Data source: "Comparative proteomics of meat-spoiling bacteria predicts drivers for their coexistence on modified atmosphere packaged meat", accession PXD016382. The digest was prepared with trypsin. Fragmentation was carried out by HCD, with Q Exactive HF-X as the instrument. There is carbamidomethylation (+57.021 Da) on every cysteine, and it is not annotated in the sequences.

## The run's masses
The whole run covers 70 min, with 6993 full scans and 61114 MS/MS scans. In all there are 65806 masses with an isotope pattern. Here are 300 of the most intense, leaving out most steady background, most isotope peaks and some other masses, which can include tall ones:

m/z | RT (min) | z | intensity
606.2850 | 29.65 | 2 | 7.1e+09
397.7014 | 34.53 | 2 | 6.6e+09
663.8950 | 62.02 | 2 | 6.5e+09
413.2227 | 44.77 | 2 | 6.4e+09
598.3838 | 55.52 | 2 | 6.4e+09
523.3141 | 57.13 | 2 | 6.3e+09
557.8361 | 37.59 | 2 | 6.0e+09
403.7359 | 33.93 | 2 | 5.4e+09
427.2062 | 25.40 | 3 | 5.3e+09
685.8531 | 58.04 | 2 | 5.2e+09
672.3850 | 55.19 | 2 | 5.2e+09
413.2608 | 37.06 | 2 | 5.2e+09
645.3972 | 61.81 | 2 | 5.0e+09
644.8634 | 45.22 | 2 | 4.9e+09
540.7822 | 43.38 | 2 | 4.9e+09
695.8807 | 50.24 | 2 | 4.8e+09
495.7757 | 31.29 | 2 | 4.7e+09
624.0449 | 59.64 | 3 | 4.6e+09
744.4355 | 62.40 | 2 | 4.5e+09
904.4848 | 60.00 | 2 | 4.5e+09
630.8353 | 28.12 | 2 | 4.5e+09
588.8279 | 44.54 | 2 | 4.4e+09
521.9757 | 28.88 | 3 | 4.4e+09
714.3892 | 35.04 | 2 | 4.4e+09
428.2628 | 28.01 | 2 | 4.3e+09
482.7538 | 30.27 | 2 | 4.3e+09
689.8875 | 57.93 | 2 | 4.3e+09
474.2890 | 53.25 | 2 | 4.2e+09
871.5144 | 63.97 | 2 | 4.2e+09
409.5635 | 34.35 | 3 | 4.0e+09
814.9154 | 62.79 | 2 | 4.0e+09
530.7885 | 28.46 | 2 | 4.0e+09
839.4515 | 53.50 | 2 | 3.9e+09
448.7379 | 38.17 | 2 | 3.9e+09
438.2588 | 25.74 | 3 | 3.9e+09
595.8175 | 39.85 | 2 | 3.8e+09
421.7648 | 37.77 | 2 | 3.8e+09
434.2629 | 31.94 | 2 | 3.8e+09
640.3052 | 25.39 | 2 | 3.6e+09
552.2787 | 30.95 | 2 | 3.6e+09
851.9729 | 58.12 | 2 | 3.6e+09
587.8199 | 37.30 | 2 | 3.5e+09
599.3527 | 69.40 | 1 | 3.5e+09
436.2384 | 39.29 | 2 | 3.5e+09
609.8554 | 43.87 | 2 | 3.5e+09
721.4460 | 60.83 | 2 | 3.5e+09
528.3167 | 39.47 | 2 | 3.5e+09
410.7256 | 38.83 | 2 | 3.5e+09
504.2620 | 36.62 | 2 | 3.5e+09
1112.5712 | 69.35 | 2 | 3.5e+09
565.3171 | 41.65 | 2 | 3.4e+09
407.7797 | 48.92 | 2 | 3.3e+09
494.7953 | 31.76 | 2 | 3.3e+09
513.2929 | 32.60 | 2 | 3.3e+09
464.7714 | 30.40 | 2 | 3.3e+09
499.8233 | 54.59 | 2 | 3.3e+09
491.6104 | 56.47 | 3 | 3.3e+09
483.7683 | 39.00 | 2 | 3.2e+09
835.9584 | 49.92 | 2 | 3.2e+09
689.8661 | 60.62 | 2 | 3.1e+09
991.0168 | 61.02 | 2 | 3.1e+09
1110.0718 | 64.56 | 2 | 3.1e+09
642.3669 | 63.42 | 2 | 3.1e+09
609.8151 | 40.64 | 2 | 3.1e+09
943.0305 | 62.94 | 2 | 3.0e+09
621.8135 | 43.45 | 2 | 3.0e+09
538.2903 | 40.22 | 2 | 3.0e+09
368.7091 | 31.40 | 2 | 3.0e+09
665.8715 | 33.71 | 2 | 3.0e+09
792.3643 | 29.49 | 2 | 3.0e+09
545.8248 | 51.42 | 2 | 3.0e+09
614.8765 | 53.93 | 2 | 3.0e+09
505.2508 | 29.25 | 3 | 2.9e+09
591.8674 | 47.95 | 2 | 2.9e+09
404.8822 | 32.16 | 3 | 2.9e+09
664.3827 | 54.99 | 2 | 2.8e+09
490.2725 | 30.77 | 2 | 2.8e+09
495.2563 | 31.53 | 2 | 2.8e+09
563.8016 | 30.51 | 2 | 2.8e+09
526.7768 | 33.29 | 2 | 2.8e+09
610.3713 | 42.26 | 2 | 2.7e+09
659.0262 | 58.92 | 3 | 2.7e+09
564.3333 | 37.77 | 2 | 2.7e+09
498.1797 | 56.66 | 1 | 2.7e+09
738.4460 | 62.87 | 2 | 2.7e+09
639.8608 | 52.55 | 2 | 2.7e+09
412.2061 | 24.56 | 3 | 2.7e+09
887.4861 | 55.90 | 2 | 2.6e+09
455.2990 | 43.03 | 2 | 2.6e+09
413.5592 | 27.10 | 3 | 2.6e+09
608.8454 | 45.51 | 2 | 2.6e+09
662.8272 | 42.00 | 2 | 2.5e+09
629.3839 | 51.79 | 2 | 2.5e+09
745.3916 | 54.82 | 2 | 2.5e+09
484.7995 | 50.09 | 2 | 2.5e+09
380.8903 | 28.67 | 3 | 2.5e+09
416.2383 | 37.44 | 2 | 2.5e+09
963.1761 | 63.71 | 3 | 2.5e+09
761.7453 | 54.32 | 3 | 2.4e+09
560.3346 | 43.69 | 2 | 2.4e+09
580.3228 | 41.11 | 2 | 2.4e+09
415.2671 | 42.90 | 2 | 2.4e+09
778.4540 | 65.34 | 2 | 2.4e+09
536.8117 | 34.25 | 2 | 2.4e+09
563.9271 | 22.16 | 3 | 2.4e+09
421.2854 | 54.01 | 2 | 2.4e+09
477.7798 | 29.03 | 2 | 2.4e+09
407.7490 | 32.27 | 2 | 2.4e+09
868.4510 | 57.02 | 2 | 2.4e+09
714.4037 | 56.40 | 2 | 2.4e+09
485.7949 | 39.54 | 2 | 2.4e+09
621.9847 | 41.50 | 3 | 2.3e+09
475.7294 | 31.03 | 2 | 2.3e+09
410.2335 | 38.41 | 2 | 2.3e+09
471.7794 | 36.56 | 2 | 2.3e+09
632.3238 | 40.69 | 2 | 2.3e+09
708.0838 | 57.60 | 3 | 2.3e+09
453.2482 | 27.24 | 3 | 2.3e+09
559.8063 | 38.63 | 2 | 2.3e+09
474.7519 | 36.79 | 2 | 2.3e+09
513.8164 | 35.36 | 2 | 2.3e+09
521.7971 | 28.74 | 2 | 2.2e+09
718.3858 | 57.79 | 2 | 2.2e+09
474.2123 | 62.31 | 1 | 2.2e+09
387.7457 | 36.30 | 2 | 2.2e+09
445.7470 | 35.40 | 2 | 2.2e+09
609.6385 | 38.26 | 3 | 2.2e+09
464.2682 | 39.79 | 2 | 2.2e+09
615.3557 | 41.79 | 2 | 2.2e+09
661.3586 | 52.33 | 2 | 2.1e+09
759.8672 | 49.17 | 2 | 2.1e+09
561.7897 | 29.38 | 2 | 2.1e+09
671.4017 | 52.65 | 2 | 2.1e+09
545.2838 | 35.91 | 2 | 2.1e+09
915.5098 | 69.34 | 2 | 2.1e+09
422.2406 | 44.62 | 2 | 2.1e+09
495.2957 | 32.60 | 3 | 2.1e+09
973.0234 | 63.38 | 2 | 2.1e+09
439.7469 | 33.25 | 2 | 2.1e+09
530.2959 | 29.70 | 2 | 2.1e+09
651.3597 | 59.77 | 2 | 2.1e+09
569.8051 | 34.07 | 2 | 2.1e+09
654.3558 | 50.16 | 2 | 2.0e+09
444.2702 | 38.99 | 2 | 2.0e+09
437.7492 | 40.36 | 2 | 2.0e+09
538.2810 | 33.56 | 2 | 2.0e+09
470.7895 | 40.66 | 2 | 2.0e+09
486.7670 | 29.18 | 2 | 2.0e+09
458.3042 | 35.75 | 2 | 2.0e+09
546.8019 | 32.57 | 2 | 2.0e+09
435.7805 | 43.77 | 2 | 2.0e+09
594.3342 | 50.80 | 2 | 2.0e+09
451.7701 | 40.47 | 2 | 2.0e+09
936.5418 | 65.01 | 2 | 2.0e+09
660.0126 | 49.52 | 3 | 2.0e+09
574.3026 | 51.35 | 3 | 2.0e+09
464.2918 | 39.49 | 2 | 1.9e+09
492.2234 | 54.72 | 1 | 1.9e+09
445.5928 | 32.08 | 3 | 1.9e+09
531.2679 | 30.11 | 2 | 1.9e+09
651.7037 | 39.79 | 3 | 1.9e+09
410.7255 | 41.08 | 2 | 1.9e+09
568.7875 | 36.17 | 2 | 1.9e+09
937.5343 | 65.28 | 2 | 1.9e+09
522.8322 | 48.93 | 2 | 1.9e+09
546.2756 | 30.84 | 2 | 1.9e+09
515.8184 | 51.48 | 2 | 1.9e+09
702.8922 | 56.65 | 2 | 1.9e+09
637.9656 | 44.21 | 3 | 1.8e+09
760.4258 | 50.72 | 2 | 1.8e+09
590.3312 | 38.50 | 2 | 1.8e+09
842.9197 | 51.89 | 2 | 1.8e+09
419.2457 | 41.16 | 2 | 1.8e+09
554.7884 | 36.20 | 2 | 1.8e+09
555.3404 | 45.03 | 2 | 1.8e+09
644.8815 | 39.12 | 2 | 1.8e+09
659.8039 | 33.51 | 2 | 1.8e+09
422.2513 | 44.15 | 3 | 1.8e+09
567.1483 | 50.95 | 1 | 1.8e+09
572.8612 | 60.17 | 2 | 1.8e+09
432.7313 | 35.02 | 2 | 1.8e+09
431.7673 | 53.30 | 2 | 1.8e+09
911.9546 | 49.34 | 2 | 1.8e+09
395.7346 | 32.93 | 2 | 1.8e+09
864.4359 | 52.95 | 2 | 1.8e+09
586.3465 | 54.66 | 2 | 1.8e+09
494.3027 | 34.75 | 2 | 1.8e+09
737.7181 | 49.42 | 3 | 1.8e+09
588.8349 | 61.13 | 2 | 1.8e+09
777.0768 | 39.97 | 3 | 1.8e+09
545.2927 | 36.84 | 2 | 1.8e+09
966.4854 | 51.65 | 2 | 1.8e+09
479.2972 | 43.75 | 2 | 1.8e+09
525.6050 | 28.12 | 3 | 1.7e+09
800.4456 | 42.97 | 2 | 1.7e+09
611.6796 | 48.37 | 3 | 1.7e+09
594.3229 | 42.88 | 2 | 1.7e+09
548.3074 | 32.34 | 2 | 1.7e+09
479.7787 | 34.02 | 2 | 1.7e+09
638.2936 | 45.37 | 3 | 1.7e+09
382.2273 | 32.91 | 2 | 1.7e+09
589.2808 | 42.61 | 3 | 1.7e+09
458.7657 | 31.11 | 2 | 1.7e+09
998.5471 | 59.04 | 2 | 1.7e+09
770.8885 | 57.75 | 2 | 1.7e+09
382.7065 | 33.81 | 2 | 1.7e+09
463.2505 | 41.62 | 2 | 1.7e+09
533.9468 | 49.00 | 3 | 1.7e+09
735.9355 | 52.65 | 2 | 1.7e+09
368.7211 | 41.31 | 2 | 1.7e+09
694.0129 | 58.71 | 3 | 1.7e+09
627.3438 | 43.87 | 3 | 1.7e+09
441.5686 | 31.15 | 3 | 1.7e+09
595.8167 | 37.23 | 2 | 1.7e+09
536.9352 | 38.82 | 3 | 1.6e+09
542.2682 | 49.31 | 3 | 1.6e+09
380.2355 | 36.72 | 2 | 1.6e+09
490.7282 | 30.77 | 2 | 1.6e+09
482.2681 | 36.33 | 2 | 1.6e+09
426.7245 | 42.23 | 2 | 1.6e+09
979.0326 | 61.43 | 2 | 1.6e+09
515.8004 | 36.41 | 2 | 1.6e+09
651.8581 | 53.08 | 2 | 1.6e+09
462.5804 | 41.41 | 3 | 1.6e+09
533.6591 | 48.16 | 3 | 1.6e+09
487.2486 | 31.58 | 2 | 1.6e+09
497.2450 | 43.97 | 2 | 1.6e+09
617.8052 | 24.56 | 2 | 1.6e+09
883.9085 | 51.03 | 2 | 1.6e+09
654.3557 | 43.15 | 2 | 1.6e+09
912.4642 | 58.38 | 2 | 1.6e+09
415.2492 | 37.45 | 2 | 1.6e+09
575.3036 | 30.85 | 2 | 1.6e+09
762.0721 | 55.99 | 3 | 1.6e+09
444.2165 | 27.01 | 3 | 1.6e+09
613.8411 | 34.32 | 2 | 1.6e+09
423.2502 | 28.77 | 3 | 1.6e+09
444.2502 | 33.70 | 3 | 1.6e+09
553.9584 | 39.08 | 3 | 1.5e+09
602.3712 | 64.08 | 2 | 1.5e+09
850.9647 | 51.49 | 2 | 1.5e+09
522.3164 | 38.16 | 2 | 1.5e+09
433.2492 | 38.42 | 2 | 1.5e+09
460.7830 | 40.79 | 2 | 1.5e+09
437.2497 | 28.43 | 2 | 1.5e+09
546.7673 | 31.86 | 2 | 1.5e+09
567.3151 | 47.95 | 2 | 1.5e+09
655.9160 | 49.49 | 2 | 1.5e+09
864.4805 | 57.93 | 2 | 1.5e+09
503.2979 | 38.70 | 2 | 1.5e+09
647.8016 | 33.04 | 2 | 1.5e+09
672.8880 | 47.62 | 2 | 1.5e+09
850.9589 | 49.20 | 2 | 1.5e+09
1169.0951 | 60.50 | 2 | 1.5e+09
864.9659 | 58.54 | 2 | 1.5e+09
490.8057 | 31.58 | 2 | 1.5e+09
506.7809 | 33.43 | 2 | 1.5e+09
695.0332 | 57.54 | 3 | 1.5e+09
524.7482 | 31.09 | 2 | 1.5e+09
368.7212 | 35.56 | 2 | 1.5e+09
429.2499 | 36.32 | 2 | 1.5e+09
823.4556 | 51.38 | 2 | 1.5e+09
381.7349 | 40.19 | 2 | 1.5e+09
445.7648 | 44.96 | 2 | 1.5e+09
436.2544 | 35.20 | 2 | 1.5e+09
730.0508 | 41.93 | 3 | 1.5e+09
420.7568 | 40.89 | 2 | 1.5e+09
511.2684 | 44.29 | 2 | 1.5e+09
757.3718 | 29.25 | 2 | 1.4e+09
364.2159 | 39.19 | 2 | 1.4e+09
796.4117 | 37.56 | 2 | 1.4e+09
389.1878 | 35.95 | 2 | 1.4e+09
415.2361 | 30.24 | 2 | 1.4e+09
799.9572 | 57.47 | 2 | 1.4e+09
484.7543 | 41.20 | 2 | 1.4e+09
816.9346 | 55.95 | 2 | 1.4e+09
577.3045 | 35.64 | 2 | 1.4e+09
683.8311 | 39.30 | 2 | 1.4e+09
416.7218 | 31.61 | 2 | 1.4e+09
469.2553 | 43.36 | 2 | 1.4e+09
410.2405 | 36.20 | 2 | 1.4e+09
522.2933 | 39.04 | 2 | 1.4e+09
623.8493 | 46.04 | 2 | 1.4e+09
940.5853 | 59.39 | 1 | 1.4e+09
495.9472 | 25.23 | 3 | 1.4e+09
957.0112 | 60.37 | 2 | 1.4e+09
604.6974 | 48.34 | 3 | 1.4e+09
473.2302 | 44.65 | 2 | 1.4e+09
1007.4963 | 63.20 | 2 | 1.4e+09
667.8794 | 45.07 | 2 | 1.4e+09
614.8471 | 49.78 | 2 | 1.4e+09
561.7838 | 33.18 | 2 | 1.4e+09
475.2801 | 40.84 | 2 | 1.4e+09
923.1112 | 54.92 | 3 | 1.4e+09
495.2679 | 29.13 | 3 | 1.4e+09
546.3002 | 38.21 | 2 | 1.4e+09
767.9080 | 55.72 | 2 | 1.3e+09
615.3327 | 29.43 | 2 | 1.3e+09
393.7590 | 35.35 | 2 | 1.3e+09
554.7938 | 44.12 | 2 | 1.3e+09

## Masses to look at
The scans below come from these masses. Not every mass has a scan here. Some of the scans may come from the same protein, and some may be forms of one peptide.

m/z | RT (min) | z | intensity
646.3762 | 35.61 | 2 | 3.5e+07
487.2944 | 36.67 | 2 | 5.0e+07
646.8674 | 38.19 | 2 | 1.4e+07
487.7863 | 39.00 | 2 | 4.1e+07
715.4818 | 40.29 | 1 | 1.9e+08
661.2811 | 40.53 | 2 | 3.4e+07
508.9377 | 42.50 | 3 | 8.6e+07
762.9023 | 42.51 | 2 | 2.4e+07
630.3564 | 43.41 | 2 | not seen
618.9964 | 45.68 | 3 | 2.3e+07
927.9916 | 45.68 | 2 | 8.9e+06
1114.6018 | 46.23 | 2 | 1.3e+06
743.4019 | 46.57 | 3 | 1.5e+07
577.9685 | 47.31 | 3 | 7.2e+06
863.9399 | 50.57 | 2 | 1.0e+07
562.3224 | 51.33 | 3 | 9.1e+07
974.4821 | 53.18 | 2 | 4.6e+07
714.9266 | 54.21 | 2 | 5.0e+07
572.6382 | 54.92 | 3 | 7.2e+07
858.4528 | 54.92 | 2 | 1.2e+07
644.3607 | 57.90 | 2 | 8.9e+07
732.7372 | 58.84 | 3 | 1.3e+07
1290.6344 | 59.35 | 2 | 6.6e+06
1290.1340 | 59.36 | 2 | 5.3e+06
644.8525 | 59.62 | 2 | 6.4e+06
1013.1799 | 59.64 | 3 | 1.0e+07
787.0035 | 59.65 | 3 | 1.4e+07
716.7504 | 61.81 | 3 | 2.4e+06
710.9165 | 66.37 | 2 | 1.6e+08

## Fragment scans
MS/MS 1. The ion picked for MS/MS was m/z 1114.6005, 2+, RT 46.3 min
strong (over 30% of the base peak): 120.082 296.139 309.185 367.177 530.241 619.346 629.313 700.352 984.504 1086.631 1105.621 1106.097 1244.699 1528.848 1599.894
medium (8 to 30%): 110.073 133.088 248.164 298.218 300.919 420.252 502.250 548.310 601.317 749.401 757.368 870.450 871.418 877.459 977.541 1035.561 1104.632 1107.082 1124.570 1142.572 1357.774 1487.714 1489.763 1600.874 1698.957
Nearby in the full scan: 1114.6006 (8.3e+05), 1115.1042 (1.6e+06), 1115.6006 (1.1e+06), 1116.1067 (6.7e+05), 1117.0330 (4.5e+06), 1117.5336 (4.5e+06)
Assignments:
110.073 immonium H
248.164 y2
296.139 b3
367.177 b4
420.252 y4
502.250 a5
530.241 b5
548.310 y5
601.317 a6
619.346 y6
629.313 b6
700.352 b7
757.368 b8
871.418 b9
984.504 b10
1035.561 y21++
1086.631 y11
1106.097 precursor-NH3++
1124.570 b12-H2O
1142.572 b12
1244.699 y13
1357.774 y14
1528.848 y16
1599.894 y17
1698.957 y18
Leading candidate: TGHAYVAGNIGTPASLVAQTATK
Match confidence: 99%
Could also be: none
Source protein: UDP-N-acetylmuramoylalanine--D-glutamate ligase (murD, A0A7Z8CWW4)

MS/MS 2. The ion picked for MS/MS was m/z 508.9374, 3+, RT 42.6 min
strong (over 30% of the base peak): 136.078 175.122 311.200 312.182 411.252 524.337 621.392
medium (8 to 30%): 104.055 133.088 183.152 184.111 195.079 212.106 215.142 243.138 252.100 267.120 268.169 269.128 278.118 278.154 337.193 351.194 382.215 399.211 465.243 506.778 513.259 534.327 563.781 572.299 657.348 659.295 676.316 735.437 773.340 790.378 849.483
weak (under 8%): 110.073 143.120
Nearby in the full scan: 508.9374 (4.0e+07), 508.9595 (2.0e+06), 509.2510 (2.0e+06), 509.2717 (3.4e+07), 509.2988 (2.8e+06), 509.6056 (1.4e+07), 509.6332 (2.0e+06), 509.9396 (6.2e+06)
Assignments:
104.055 immonium M
110.073 immonium H
136.078 immonium Y
175.122 y1
184.111 a2
195.079 b2-NH3
212.106 b2
252.100 b3-NH3
268.169 internal PGI
269.128 b3
278.118 internal YN
311.200 y5++
312.182 y2
382.215 b4
399.211 internal PGIM
411.252 y3
506.778 y8++
513.259 b5
524.337 y4
563.781 y9-NH3++
572.299 y9++
621.392 y5
657.348 y11++
659.295 b6-NH3
676.316 b6
735.437 y6
773.340 b7-NH3
849.483 y7
Leading candidate: NPGIMYNNPIVHR
Match confidence: 99%
Could also be: none
Source protein: UDP-N-acetylmuramoylalanine--D-glutamate ligase (murD, A0A7Z8CWW4)

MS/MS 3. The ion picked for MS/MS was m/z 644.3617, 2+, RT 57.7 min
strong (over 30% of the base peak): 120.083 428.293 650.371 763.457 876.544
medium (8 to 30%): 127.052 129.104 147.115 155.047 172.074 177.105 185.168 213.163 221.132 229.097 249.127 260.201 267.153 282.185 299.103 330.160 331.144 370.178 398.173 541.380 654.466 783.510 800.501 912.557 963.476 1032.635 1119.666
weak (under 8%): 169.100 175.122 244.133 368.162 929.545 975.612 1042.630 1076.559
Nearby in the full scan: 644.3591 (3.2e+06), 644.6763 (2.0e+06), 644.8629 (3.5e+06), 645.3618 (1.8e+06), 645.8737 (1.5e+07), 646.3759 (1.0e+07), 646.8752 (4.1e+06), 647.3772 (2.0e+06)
Assignments:
120.083 immonium F
129.104 y1-H2O
147.115 y1
155.047 b2-NH3
172.074 b2
229.097 b3
260.201 y2
282.185 internal IPA
428.293 y4
541.380 y5
654.466 y6
783.510 y7
912.557 y8
Leading candidate: GNGFEELIPALK
Match confidence: 99%
Could also be: none
Source protein: UDP-N-acetylmuramoylalanine--D-glutamate ligase (murD, A0A7Z8CWW4)

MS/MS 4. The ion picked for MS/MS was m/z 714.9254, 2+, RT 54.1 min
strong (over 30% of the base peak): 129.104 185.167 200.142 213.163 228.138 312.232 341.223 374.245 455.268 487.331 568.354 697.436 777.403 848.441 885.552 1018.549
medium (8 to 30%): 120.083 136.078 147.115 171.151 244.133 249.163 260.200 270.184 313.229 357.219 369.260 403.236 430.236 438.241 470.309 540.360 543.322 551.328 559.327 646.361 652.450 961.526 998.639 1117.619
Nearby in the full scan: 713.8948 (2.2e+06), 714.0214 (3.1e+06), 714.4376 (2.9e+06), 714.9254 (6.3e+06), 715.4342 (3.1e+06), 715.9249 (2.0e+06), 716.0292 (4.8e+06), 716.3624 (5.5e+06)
Assignments:
129.104 y1-H2O
147.115 y1
185.167 a2
200.142 y2-H2O
213.163 b2
244.133 internal SGV
270.184 internal VGL
312.232 b3
341.223 internal VGLA
403.236 y4
559.327 y6
646.361 y7
652.450 b7
777.403 y8
848.441 y9
961.526 y10
1018.549 y11
1117.619 y12
Leading candidate: VLVVGLAMSGVNAAK
Match confidence: 99%
Could also be: none
Source protein: UDP-N-acetylmuramoylalanine--D-glutamate ligase (murD, A0A7Z8CWW4)
Probably co-isolated: VSDKIGVIENLLK [z=2] - y2 260.200, b4 430.236, y4 487.331, b5 543.322, y8 885.552, y9 998.639

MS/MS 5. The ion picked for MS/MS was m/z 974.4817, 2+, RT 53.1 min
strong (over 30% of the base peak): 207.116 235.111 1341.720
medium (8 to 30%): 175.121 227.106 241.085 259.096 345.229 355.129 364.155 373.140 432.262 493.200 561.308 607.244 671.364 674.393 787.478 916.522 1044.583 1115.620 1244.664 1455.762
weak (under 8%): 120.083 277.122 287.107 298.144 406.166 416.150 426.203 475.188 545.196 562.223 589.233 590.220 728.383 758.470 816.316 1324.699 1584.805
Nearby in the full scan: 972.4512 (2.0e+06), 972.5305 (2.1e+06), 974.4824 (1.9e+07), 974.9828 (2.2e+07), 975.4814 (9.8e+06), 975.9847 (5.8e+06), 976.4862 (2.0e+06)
Assignments:
120.083 immonium F
175.121 y1
207.116 a2
227.106 internal PE
235.111 b2
241.085 internal EE-H2O
259.096 internal EE
277.122 internal FE
298.144 internal PEA
345.229 y3
355.129 internal EEN-H2O
364.155 b3
373.140 internal EEN
406.166 internal FEE
426.203 internal PEAQ
432.262 y4
475.188 b4-H2O
493.200 b4
561.308 y5
589.233 b5-H2O
590.220 b5-NH3
607.244 b5
671.364 y12++
674.393 y6
728.383 y13++
787.478 y7
816.316 b7-NH3
916.522 y8
1044.583 y9
1115.620 y10
1244.664 y11
1324.699 y12-NH3
1341.720 y12
1455.762 y13
1584.805 y14
Leading candidate: SFEENPEAQELLESGIR
Match confidence: 99%
Could also be: none
Source protein: UDP-N-acetylmuramoylalanine--D-glutamate ligase (murD, A0A7Z8CWW4)

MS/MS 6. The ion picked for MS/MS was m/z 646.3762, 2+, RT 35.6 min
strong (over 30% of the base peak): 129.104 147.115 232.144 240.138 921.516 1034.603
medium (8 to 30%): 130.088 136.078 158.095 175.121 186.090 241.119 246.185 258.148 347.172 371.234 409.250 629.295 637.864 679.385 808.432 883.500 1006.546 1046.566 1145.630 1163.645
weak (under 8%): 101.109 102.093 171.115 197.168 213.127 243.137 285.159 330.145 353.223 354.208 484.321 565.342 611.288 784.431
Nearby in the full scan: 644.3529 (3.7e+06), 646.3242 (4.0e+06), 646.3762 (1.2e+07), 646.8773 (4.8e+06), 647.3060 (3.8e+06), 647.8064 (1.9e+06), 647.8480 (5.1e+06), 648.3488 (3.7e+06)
Assignments:
101.109 a1
129.104 y1-H2O
130.088 y1-NH3
136.078 immonium Y
147.115 y1
240.138 b2-H2O
241.119 b2-NH3
243.137 internal EI
246.185 y2
258.148 b2
353.223 b3-H2O
354.208 b3-NH3
371.234 b3
409.250 y3
484.321 b4
565.342 y5
637.864 precursor-NH3++
679.385 y6
784.431 b7
808.432 y7
883.500 b8
921.516 y8
1034.603 y9
1046.566 b9
1145.630 b10
1163.645 y10
Leading candidate: KEILENGVYVK
Match confidence: 99%
Could also be: none
Source protein: UDP-N-acetylmuramoylalanine--D-glutamate ligase (murD, A0A7Z8CWW4)

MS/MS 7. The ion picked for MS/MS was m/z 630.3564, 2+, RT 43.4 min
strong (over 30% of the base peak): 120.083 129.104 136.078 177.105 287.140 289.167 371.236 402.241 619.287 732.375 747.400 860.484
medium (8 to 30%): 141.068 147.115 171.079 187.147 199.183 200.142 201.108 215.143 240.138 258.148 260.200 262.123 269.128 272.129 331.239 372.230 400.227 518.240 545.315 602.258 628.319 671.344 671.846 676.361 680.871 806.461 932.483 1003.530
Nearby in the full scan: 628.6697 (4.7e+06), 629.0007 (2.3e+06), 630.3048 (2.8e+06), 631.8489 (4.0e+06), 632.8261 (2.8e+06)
Assignments:
129.104 y1-H2O
147.115 y1
260.200 y2
269.128 b3-H2O
287.140 b3
331.239 y3
372.230 a4
400.227 b4
676.361 y6
747.400 y7
860.484 y8
Leading candidate: ATNILATEN[Deamidated]ALK
Match confidence: 95%
Could also be: none
Source protein: UDP-N-acetylmuramoylalanine--D-glutamate ligase (murD, A0A7Z8CWW4)

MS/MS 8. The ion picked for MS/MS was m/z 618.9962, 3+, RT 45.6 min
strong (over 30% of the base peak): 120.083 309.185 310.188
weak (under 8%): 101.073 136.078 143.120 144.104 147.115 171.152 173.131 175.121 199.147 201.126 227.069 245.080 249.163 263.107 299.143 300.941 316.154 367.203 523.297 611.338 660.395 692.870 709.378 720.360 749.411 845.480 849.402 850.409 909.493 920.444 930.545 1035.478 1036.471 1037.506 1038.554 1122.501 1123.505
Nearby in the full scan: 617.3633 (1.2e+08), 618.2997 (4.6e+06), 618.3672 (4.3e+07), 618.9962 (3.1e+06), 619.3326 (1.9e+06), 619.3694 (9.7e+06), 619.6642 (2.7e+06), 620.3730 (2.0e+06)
Assignments:
101.073 immonium Q
136.078 immonium Y
147.115 y1
227.069 b2-H2O
245.080 b2
611.338 y10++
692.870 y11++
749.411 y12++
930.545 y8
Leading candidate: EDIIYYQDEAILNKK
Match confidence: 90%
Could also be: none
Source protein: UDP-N-acetylmuramoylalanine--D-glutamate ligase (murD, A0A7Z8CWW4)
Probably co-isolated: ISDAEWEVMR [z=2] - y1 175.121, b2 201.126, b3 316.154, y5 720.360, y6 849.402, y7 920.444, y9 1122.501

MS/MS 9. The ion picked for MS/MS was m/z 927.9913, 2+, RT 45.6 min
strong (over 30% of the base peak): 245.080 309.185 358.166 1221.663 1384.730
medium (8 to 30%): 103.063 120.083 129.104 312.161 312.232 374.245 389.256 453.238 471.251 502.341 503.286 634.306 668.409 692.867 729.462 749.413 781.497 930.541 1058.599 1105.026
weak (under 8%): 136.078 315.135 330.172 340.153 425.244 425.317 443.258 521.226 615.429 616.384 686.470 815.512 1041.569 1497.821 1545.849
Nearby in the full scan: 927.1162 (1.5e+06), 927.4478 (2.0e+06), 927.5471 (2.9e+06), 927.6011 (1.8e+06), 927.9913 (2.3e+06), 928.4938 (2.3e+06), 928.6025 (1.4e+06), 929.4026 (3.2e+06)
The same neutral mass as scan 8, in a different charge state and at about the same time. The peaks in common include that scan's b2, y8, y11++ and y12++.
Assignments:
129.104 y1-H2O
136.078 immonium Y
245.080 b2
330.172 a3
340.153 b3-H2O
358.166 b3
389.256 y3
443.258 a4
453.238 b4-H2O
471.251 b4
502.341 y4
615.429 y5
686.470 y6
692.867 y11++
749.413 y12++
815.512 y7
930.541 y8
1041.569 y9-NH3
1058.599 y9
1221.663 y10
1384.730 y11
1497.821 y12
Leading candidate: EDIIYYQDEAILNKK
Match confidence: 99%
Could also be: none
Source protein: UDP-N-acetylmuramoylalanine--D-glutamate ligase (murD, A0A7Z8CWW4)

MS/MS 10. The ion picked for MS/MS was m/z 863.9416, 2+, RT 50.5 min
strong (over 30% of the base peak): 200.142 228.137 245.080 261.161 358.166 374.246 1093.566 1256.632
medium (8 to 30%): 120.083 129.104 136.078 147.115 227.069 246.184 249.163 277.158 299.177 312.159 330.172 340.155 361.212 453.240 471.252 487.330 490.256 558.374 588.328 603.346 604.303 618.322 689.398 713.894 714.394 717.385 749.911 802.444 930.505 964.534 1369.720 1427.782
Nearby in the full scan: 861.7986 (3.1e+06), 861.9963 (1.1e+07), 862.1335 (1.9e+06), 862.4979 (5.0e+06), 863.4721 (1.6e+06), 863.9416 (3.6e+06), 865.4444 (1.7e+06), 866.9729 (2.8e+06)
Compared with scan 8, the neutral mass is about 128.10 Da lighter. Recurring here: that scan's b2 and y1. Moved by the same mass: scan 8's y8 to 802.444 (y7 here).
Assignments:
129.104 y1-H2O
136.078 immonium Y
147.115 y1
200.142 internal LN-CO
227.069 b2-H2O
228.137 internal LN
245.080 b2
249.163 internal IY-CO
261.161 y2
277.158 internal IY
330.172 a3
340.155 b3-H2O
358.166 b3
374.246 y3
453.240 b4-H2O
471.252 b4
487.330 y4
558.374 y5
802.444 y7
930.505 y8
1093.566 y9
1256.632 y10
1369.720 y11
Leading candidate: EDIIYYQDEAILNK
Match confidence: 99%
Could also be: none
Source protein: UDP-N-acetylmuramoylalanine--D-glutamate ligase (murD, A0A7Z8CWW4)

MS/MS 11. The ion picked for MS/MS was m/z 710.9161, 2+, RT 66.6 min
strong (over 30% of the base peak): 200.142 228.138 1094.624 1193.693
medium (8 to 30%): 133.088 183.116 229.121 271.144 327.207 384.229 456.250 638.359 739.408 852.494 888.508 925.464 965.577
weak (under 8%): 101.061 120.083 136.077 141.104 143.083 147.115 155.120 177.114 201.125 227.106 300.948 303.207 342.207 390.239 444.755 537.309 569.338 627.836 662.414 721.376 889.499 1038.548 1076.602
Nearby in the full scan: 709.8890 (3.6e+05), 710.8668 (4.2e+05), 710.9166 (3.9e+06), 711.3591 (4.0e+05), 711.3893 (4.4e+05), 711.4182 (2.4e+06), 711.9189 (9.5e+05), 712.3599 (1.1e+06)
Assignments:
120.083 immonium F
147.115 y1
200.142 a2
201.125 internal VE-CO
228.138 b2
229.121 internal VE
303.207 y3
327.207 b3
342.207 internal IVE
390.239 y4
456.250 b4
537.309 y5
569.338 b5
638.359 y6
739.408 y7
852.494 y8
965.577 y9
1094.624 y10
1193.693 y11
Leading candidate: NIVELLTTFSGVK
Match confidence: 99%
Could also be: none
Source protein: UDP-N-acetylmuramoylalanine--D-glutamate ligase (murD, A0A7Z8CWW4)

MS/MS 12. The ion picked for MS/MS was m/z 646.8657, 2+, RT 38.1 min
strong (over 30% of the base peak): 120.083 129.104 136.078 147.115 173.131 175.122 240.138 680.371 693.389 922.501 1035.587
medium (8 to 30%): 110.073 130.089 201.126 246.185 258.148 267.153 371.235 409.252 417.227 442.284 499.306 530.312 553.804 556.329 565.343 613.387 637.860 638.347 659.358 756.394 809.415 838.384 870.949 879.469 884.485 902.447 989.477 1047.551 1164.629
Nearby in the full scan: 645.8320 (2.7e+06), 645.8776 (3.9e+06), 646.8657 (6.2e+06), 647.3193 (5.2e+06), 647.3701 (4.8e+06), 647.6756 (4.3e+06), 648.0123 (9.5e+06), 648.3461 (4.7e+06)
Compared with scan 6, the neutral mass is about 0.98 Da heavier. Shared peaks include scan 6's b2, b3, y1, y2, y3 and y5. Moved by the same mass: that scan's b8 to 884.485, b9 to 1047.551, y6 to 680.371, y7 to 809.415, y8 to 922.501.
Assignments:
129.104 y1-H2O
130.089 y1-NH3
136.078 immonium Y
147.115 y1
240.138 b2-H2O
246.185 y2
258.148 b2
371.235 b3
409.252 y3
565.343 y5
637.860 precursor-H2O++
680.371 y6
809.415 y7
884.485 b8
922.501 y8
1035.587 y9
1047.551 b9
1164.629 y10
Leading candidate: KEILEN[Deamidated]GVYVK
Match confidence: 99%
Could also be: none
Source protein: UDP-N-acetylmuramoylalanine--D-glutamate ligase (murD, A0A7Z8CWW4)

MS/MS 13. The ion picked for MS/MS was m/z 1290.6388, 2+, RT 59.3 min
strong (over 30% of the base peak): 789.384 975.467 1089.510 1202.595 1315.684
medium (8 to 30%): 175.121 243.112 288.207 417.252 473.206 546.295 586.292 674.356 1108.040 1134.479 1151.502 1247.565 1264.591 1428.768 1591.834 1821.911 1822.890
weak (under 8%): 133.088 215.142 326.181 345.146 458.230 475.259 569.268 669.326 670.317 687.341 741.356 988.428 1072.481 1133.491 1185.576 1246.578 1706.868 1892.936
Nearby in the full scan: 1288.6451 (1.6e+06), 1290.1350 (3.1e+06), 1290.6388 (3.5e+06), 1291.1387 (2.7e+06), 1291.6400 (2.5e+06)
Assignments:
175.121 y1
215.142 b2
243.112 internal NQ
288.207 y2
345.146 internal TEN
417.252 y3
458.230 b4
473.206 internal TENQ
546.295 y4
569.268 b5-NH3
586.292 b5
669.326 b6-H2O
670.317 b6-NH3
674.356 y5
687.341 b6
741.356 b7-NH3
789.384 y6
975.467 y7
988.428 b9
1072.481 y8-NH3
1089.510 y8
1133.491 b10-H2O
1134.479 b10-NH3
1151.502 b10
1185.576 y9-NH3
1202.595 y9
1246.578 b11-H2O
1247.565 b11-NH3
1264.591 b11
1315.684 y10
1428.768 y11
1591.834 y12
1706.868 y13
1892.936 y15
Leading candidate: ITENQTADDYLILNWDQEELR selected as M+1
Match confidence: 99%
Could also be: none
Source protein: UDP-N-acetylmuramoylalanine--D-glutamate ligase (murD, A0A7Z8CWW4)

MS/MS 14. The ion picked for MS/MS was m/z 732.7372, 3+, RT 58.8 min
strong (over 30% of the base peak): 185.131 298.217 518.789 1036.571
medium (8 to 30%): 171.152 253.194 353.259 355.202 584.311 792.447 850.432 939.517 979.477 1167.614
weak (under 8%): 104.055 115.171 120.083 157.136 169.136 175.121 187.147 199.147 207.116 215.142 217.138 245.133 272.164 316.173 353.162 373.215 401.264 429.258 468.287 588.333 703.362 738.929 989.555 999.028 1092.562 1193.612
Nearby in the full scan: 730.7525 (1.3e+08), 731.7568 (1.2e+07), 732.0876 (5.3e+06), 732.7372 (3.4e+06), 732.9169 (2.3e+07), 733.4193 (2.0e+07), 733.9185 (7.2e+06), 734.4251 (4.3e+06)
Assignments: -
Leading candidate: no confident match

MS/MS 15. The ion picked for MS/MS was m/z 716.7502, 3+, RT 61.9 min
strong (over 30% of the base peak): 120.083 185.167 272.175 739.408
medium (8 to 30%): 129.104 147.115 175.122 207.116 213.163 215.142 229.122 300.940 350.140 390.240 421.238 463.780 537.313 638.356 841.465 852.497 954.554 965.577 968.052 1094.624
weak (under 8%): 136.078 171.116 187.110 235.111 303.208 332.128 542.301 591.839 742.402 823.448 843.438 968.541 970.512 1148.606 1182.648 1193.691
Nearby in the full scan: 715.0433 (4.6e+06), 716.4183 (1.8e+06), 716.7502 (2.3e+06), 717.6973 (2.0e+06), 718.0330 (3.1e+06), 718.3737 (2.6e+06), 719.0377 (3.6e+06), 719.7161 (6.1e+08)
Assignments:
120.083 immonium F
129.104 y1-H2O
147.115 y1
185.167 a2
187.110 y4-NH3++
207.116 internal FS-CO
213.163 b2
215.142 internal LT
229.122 internal VE
235.111 internal FS
303.208 y3
390.240 y4
421.238 b8++
537.313 y5
591.839 b11++
638.356 y6
739.408 y7
823.448 b8-H2O
841.465 b8
852.497 y8
954.554 b9
965.577 y9
968.052 y18++
1094.624 y10
1182.648 b11
1193.691 y11
Leading candidate: LVGQSNKNIVELLTTFSGVK selected as M+1
Match confidence: 99%
Could also be: none
Source protein: UDP-N-acetylmuramoylalanine--D-glutamate ligase (murD, A0A7Z8CWW4)

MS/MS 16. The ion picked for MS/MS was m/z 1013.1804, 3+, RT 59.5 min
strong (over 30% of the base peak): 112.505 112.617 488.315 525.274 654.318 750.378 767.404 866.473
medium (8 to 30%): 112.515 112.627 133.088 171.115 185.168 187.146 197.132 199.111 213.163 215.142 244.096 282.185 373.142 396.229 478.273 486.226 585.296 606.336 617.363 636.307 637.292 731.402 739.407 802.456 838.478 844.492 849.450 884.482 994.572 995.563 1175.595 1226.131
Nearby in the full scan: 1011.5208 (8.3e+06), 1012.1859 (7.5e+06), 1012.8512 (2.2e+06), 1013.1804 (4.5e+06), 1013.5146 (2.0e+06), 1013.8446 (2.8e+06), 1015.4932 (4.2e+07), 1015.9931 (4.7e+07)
Assignments:
187.146 a2
197.132 b2-H2O
215.142 b2
1175.595 y19++
Leading candidate: ITENQTADDYLILNWDQEELRELSK selected as M+1
Match confidence: 35%
Could also be: none
Source protein: UDP-N-acetylmuramoylalanine--D-glutamate ligase (murD, A0A7Z8CWW4), if the peptide is right

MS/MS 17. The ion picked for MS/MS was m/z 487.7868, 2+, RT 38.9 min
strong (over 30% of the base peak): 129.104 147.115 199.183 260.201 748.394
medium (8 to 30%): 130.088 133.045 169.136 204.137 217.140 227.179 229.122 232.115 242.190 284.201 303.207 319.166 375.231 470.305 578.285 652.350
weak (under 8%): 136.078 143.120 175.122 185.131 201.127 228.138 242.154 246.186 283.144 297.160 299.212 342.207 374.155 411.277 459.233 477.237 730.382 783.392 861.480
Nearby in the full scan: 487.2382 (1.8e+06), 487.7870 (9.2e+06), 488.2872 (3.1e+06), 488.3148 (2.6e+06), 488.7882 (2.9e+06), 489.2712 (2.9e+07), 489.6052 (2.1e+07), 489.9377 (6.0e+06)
Assignments:
129.104 y1-H2O
130.088 y1-NH3
147.115 y1
199.183 a2
204.137 y2
227.179 b2
284.201 b3
319.166 y3
477.237 y5
578.285 y6
730.382 y8-H2O
748.394 y8
861.480 y9
Leading candidate: IIGITGTN[Deamidated]GK
Match confidence: 99%
Could also be: none
Source protein: UDP-N-acetylmuramoylalanine--D-glutamate ligase (murD, A0A7Z8CWW4)

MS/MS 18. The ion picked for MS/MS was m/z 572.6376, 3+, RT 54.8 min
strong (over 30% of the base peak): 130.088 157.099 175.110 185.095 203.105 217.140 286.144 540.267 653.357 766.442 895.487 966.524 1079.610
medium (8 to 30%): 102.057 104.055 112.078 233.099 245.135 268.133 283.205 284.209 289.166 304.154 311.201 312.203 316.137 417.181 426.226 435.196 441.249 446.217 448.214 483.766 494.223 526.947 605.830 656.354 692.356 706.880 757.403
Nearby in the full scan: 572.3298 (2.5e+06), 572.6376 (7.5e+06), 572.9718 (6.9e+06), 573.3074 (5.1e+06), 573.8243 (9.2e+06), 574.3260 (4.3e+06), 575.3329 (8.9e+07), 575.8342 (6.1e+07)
Assignments:
102.057 immonium E
104.055 immonium M
175.110 a2
185.095 b2-H2O
203.105 b2
217.140 internal MI-CO
233.099 internal TM
245.135 internal MI
286.144 b3-H2O
289.166 y2
304.154 b3
426.226 y3
435.196 internal TTTM
483.766 y8++
540.267 y4
605.830 y10++
653.357 y5
656.354 y11++
706.880 y12++
757.403 y13++
766.442 y6
895.487 y7
966.524 y8
1079.610 y9
Leading candidate: TTTTTMIAEILNHNR
Match confidence: 99%
Could also be: none
Source protein: UDP-N-acetylmuramoylalanine--D-glutamate ligase (murD, A0A7Z8CWW4)

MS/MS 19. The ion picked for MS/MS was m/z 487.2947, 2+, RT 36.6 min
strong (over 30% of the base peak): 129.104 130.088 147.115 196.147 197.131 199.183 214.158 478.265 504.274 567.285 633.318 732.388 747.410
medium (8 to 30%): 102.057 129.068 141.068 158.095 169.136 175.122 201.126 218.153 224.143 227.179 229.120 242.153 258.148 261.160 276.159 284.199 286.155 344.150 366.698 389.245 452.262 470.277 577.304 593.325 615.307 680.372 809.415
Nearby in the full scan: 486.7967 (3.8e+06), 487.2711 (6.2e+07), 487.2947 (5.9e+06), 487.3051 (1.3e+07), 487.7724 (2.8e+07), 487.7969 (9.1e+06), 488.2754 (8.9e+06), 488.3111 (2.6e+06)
Relative to scan 17, this peptide measures about 0.98 Da lighter. Recurring here: that scan's b2, b3 and y1. Shifted by that mass: that scan's y6 to 577.304, y8 to 747.410.
Assignments:
129.104 y1-H2O
130.088 y1-NH3
147.115 y1
199.183 a2
227.179 b2
284.199 b3
577.304 y6
747.410 y8
Leading candidate: IIGITGTNGK
Match confidence: 90%
Could also be: none
Source protein: UDP-N-acetylmuramoylalanine--D-glutamate ligase (murD, A0A7Z8CWW4)

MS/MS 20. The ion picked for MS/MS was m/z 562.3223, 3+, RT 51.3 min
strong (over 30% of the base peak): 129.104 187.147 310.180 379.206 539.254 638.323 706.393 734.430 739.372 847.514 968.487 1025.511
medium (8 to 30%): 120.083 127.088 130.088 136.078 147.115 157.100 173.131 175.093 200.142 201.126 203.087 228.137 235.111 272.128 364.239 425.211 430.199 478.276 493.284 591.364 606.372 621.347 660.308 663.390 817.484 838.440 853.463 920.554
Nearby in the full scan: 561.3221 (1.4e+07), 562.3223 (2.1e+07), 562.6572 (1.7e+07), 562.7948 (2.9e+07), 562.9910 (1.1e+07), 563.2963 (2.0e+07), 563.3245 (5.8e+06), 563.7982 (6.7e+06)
Assignments:
129.104 y1-H2O
130.088 y1-NH3
136.078 immonium Y
147.115 y1
173.131 internal VT-CO
201.126 internal VT
310.180 y2
364.239 b3
425.211 y3
430.199 internal TVND
493.284 b4
539.254 y4
606.372 b5
638.323 y5
663.390 b6
734.430 b7
739.372 y6
838.440 y7
847.514 b8
Leading candidate: LLHELGALVTVNDYK
Match confidence: 99%
Could also be: none
Source protein: UDP-N-acetylmuramoylalanine--D-glutamate ligase (murD, A0A7Z8CWW4)
Probably co-isolated: VGDFDLVTMK [z=2] - b2 157.100, b3 272.128, y3 379.206, y4 478.276, y5 591.364, y6 706.393, y7 853.463, y8 968.487, y9 1025.511

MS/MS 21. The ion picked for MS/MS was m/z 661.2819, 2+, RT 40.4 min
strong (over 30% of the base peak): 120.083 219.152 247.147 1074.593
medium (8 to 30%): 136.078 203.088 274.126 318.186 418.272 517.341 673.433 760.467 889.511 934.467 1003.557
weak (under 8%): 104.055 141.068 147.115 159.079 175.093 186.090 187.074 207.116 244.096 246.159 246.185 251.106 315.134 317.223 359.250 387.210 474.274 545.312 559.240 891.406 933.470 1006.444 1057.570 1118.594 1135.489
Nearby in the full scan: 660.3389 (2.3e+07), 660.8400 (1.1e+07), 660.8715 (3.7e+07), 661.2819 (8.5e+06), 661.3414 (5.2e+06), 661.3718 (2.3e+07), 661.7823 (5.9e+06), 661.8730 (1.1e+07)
Assignments: -
Leading candidate: no peptide assigned

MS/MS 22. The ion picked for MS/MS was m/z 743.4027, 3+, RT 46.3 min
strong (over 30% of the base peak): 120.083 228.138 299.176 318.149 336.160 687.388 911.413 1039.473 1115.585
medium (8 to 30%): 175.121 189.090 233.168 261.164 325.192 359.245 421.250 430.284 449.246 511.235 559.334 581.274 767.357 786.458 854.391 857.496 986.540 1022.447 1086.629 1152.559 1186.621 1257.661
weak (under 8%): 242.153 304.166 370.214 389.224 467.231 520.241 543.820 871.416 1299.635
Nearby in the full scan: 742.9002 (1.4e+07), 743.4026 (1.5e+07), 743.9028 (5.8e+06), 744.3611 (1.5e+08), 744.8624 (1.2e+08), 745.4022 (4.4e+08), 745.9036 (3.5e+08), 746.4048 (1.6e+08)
Assignments:
543.820 y11++
854.391 b9-NH3
871.416 b9
1086.629 y11
Leading candidate: TGHAYVAGNIGTPASLVAQTATK
Match confidence: 60%
Could also be: none
Source protein: UDP-N-acetylmuramoylalanine--D-glutamate ligase (murD, A0A7Z8CWW4), if the peptide is right

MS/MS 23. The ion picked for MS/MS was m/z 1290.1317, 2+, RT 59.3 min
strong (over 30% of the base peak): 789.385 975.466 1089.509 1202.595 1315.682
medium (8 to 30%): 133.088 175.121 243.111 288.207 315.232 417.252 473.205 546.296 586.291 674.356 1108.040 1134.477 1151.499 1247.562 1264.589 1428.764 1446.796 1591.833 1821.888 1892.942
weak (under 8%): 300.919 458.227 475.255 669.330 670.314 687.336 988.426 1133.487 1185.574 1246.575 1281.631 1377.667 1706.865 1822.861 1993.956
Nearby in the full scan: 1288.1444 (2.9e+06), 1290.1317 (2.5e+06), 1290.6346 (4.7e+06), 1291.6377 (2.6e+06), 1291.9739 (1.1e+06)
Assignments:
175.121 y1
243.111 internal NQ
288.207 y2
417.252 y3
458.227 b4
473.205 internal TENQ
546.296 y4
586.291 b5
669.330 b6-H2O
670.314 b6-NH3
674.356 y5
687.336 b6
789.385 y6
975.466 y7
988.426 b9
1089.509 y8
1133.487 b10-H2O
1134.477 b10-NH3
1151.499 b10
1185.574 y9-NH3
1202.595 y9
1246.575 b11-H2O
1247.562 b11-NH3
1264.589 b11
1281.631 precursor-NH3++
1315.682 y10
1377.667 b12
1428.764 y11
1591.833 y12
1706.865 y13
1821.888 y14
1892.942 y15
Leading candidate: ITENQTADDYLILNWDQEELR
Match confidence: 99%
Could also be: none
Source protein: UDP-N-acetylmuramoylalanine--D-glutamate ligase (murD, A0A7Z8CWW4)

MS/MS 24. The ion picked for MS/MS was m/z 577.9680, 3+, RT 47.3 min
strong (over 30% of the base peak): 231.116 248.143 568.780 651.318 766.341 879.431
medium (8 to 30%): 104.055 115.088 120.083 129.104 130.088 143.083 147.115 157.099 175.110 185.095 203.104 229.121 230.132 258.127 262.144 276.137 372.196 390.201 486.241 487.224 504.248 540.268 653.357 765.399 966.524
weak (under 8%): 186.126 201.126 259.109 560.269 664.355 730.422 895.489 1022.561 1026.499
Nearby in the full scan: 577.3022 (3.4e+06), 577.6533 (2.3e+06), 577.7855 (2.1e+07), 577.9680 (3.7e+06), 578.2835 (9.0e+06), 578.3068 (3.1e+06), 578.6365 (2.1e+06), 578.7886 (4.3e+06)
Compared with scan 18, this peptide measures about 15.99 Da heavier. Recurring here: that scan's b2, y4, y5, y7 and y8. Moved by the same mass, divided by the ion's charge: that scan's y11++ to 664.355, y13++ to 765.399.
Assignments:
104.055 immonium M
175.110 a2
185.095 b2-H2O
203.104 b2
540.268 y4
653.357 y5
664.355 y11++
765.399 y13++
895.489 y7
966.524 y8
Leading candidate: TTTTTM[Oxidation]IAEILNHNR
Match confidence: 90%
Could also be: none
Source protein: UDP-N-acetylmuramoylalanine--D-glutamate ligase (murD, A0A7Z8CWW4)
Probably co-isolated: QFLDFNGADK [z=2] - y1 147.115, y2 262.144, b2 276.137, y4 390.201, y5 504.248, b5 651.318, y7 766.341, y8 879.431, y9 1026.499

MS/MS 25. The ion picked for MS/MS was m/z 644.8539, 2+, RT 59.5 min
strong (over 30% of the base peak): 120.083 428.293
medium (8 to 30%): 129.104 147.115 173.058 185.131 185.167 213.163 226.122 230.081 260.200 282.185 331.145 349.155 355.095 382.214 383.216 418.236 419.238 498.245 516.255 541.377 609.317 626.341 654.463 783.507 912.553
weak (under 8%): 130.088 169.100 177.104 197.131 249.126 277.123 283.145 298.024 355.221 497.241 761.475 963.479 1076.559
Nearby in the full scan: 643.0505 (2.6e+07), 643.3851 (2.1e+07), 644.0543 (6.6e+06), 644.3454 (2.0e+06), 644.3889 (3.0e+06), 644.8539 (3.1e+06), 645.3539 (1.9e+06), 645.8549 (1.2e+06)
Against scan 3, this peptide measures about 0.98 Da heavier. Recurring here: that scan's y1, y2, y4, y5, y6, y7 and y8. Moved by the same mass: scan 3's b2 to 173.058, b3 to 230.081.
Assignments:
120.083 immonium F
129.104 y1-H2O
130.088 y1-NH3
147.115 y1
169.100 internal PA
173.058 b2
185.131 internal AL
230.081 b3
249.126 internal FE-CO
260.200 y2
277.123 internal FE
282.185 internal IPA
428.293 y4
541.377 y5
654.463 y6
783.507 y7
912.553 y8
Leading candidate: GN[Deamidated]GFEELIPALK
Match confidence: 98%
Could also be: none
Source protein: UDP-N-acetylmuramoylalanine--D-glutamate ligase (murD, A0A7Z8CWW4)

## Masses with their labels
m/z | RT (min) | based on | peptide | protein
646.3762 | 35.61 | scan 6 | KEILENGVYVK | murD
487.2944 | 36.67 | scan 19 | IIGITGTNGK | murD
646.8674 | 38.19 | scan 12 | KEILEN[Deamidated]GVYVK | murD
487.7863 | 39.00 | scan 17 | IIGITGTN[Deamidated]GK | murD
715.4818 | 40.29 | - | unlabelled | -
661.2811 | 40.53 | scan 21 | unlabelled | -
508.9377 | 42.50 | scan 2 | NPGIMYNNPIVHR | murD
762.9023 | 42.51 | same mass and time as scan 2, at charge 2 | NPGIMYNNPIVHR | murD
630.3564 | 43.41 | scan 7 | ATNILATEN[Deamidated]ALK | murD
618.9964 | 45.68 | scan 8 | EDIIYYQDEAILNKK | murD
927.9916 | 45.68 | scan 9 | EDIIYYQDEAILNKK | murD
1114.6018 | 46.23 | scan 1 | TGHAYVAGNIGTPASLVAQTATK | murD
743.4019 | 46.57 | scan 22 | TGHAYVAGNIGTPASLVAQTATK (uncertain) | murD, if the peptide is right
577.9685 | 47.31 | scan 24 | TTTTTM[Oxidation]IAEILNHNR | murD
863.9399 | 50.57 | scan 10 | EDIIYYQDEAILNK | murD
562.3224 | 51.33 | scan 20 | LLHELGALVTVNDYK | murD
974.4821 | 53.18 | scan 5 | SFEENPEAQELLESGIR | murD
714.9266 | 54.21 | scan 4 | VLVVGLAMSGVNAAK | murD
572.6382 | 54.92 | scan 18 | TTTTTMIAEILNHNR | murD
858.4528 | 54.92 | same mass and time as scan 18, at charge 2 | TTTTTMIAEILNHNR | murD
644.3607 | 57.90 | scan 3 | GNGFEELIPALK | murD
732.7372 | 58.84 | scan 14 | unlabelled | -
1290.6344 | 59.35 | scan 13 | ITENQTADDYLILNWDQEELR selected as M+1 | murD
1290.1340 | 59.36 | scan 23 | ITENQTADDYLILNWDQEELR | murD
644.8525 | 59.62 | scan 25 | GN[Deamidated]GFEELIPALK | murD
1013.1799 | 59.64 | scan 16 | ITENQTADDYLILNWDQEELRELSK selected as M+1 (only a guess) | murD, if the peptide is right
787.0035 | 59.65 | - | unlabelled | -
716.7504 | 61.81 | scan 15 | LVGQSNKNIVELLTTFSGVK selected as M+1 | murD
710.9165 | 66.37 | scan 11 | NIVELLTTFSGVK | murD

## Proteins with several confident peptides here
- Scans 1, 2, 3, 4, 5, 6, 7, 8, 9, 10, 11, 12, 13, 15, 17, 18, 19, 20, 23, 24 and 25: 15 peptides of UDP-N-acetylmuramoylalanine--D-glutamate ligase (murD, A0A7Z8CWW4). These scans cover residues 12-58, 79-91, 114-138, 140-162, 212-232, 248-273, 295-314, 334-345 and 361-372 of its 460 residues. Scans 16 and 22 may belong here too.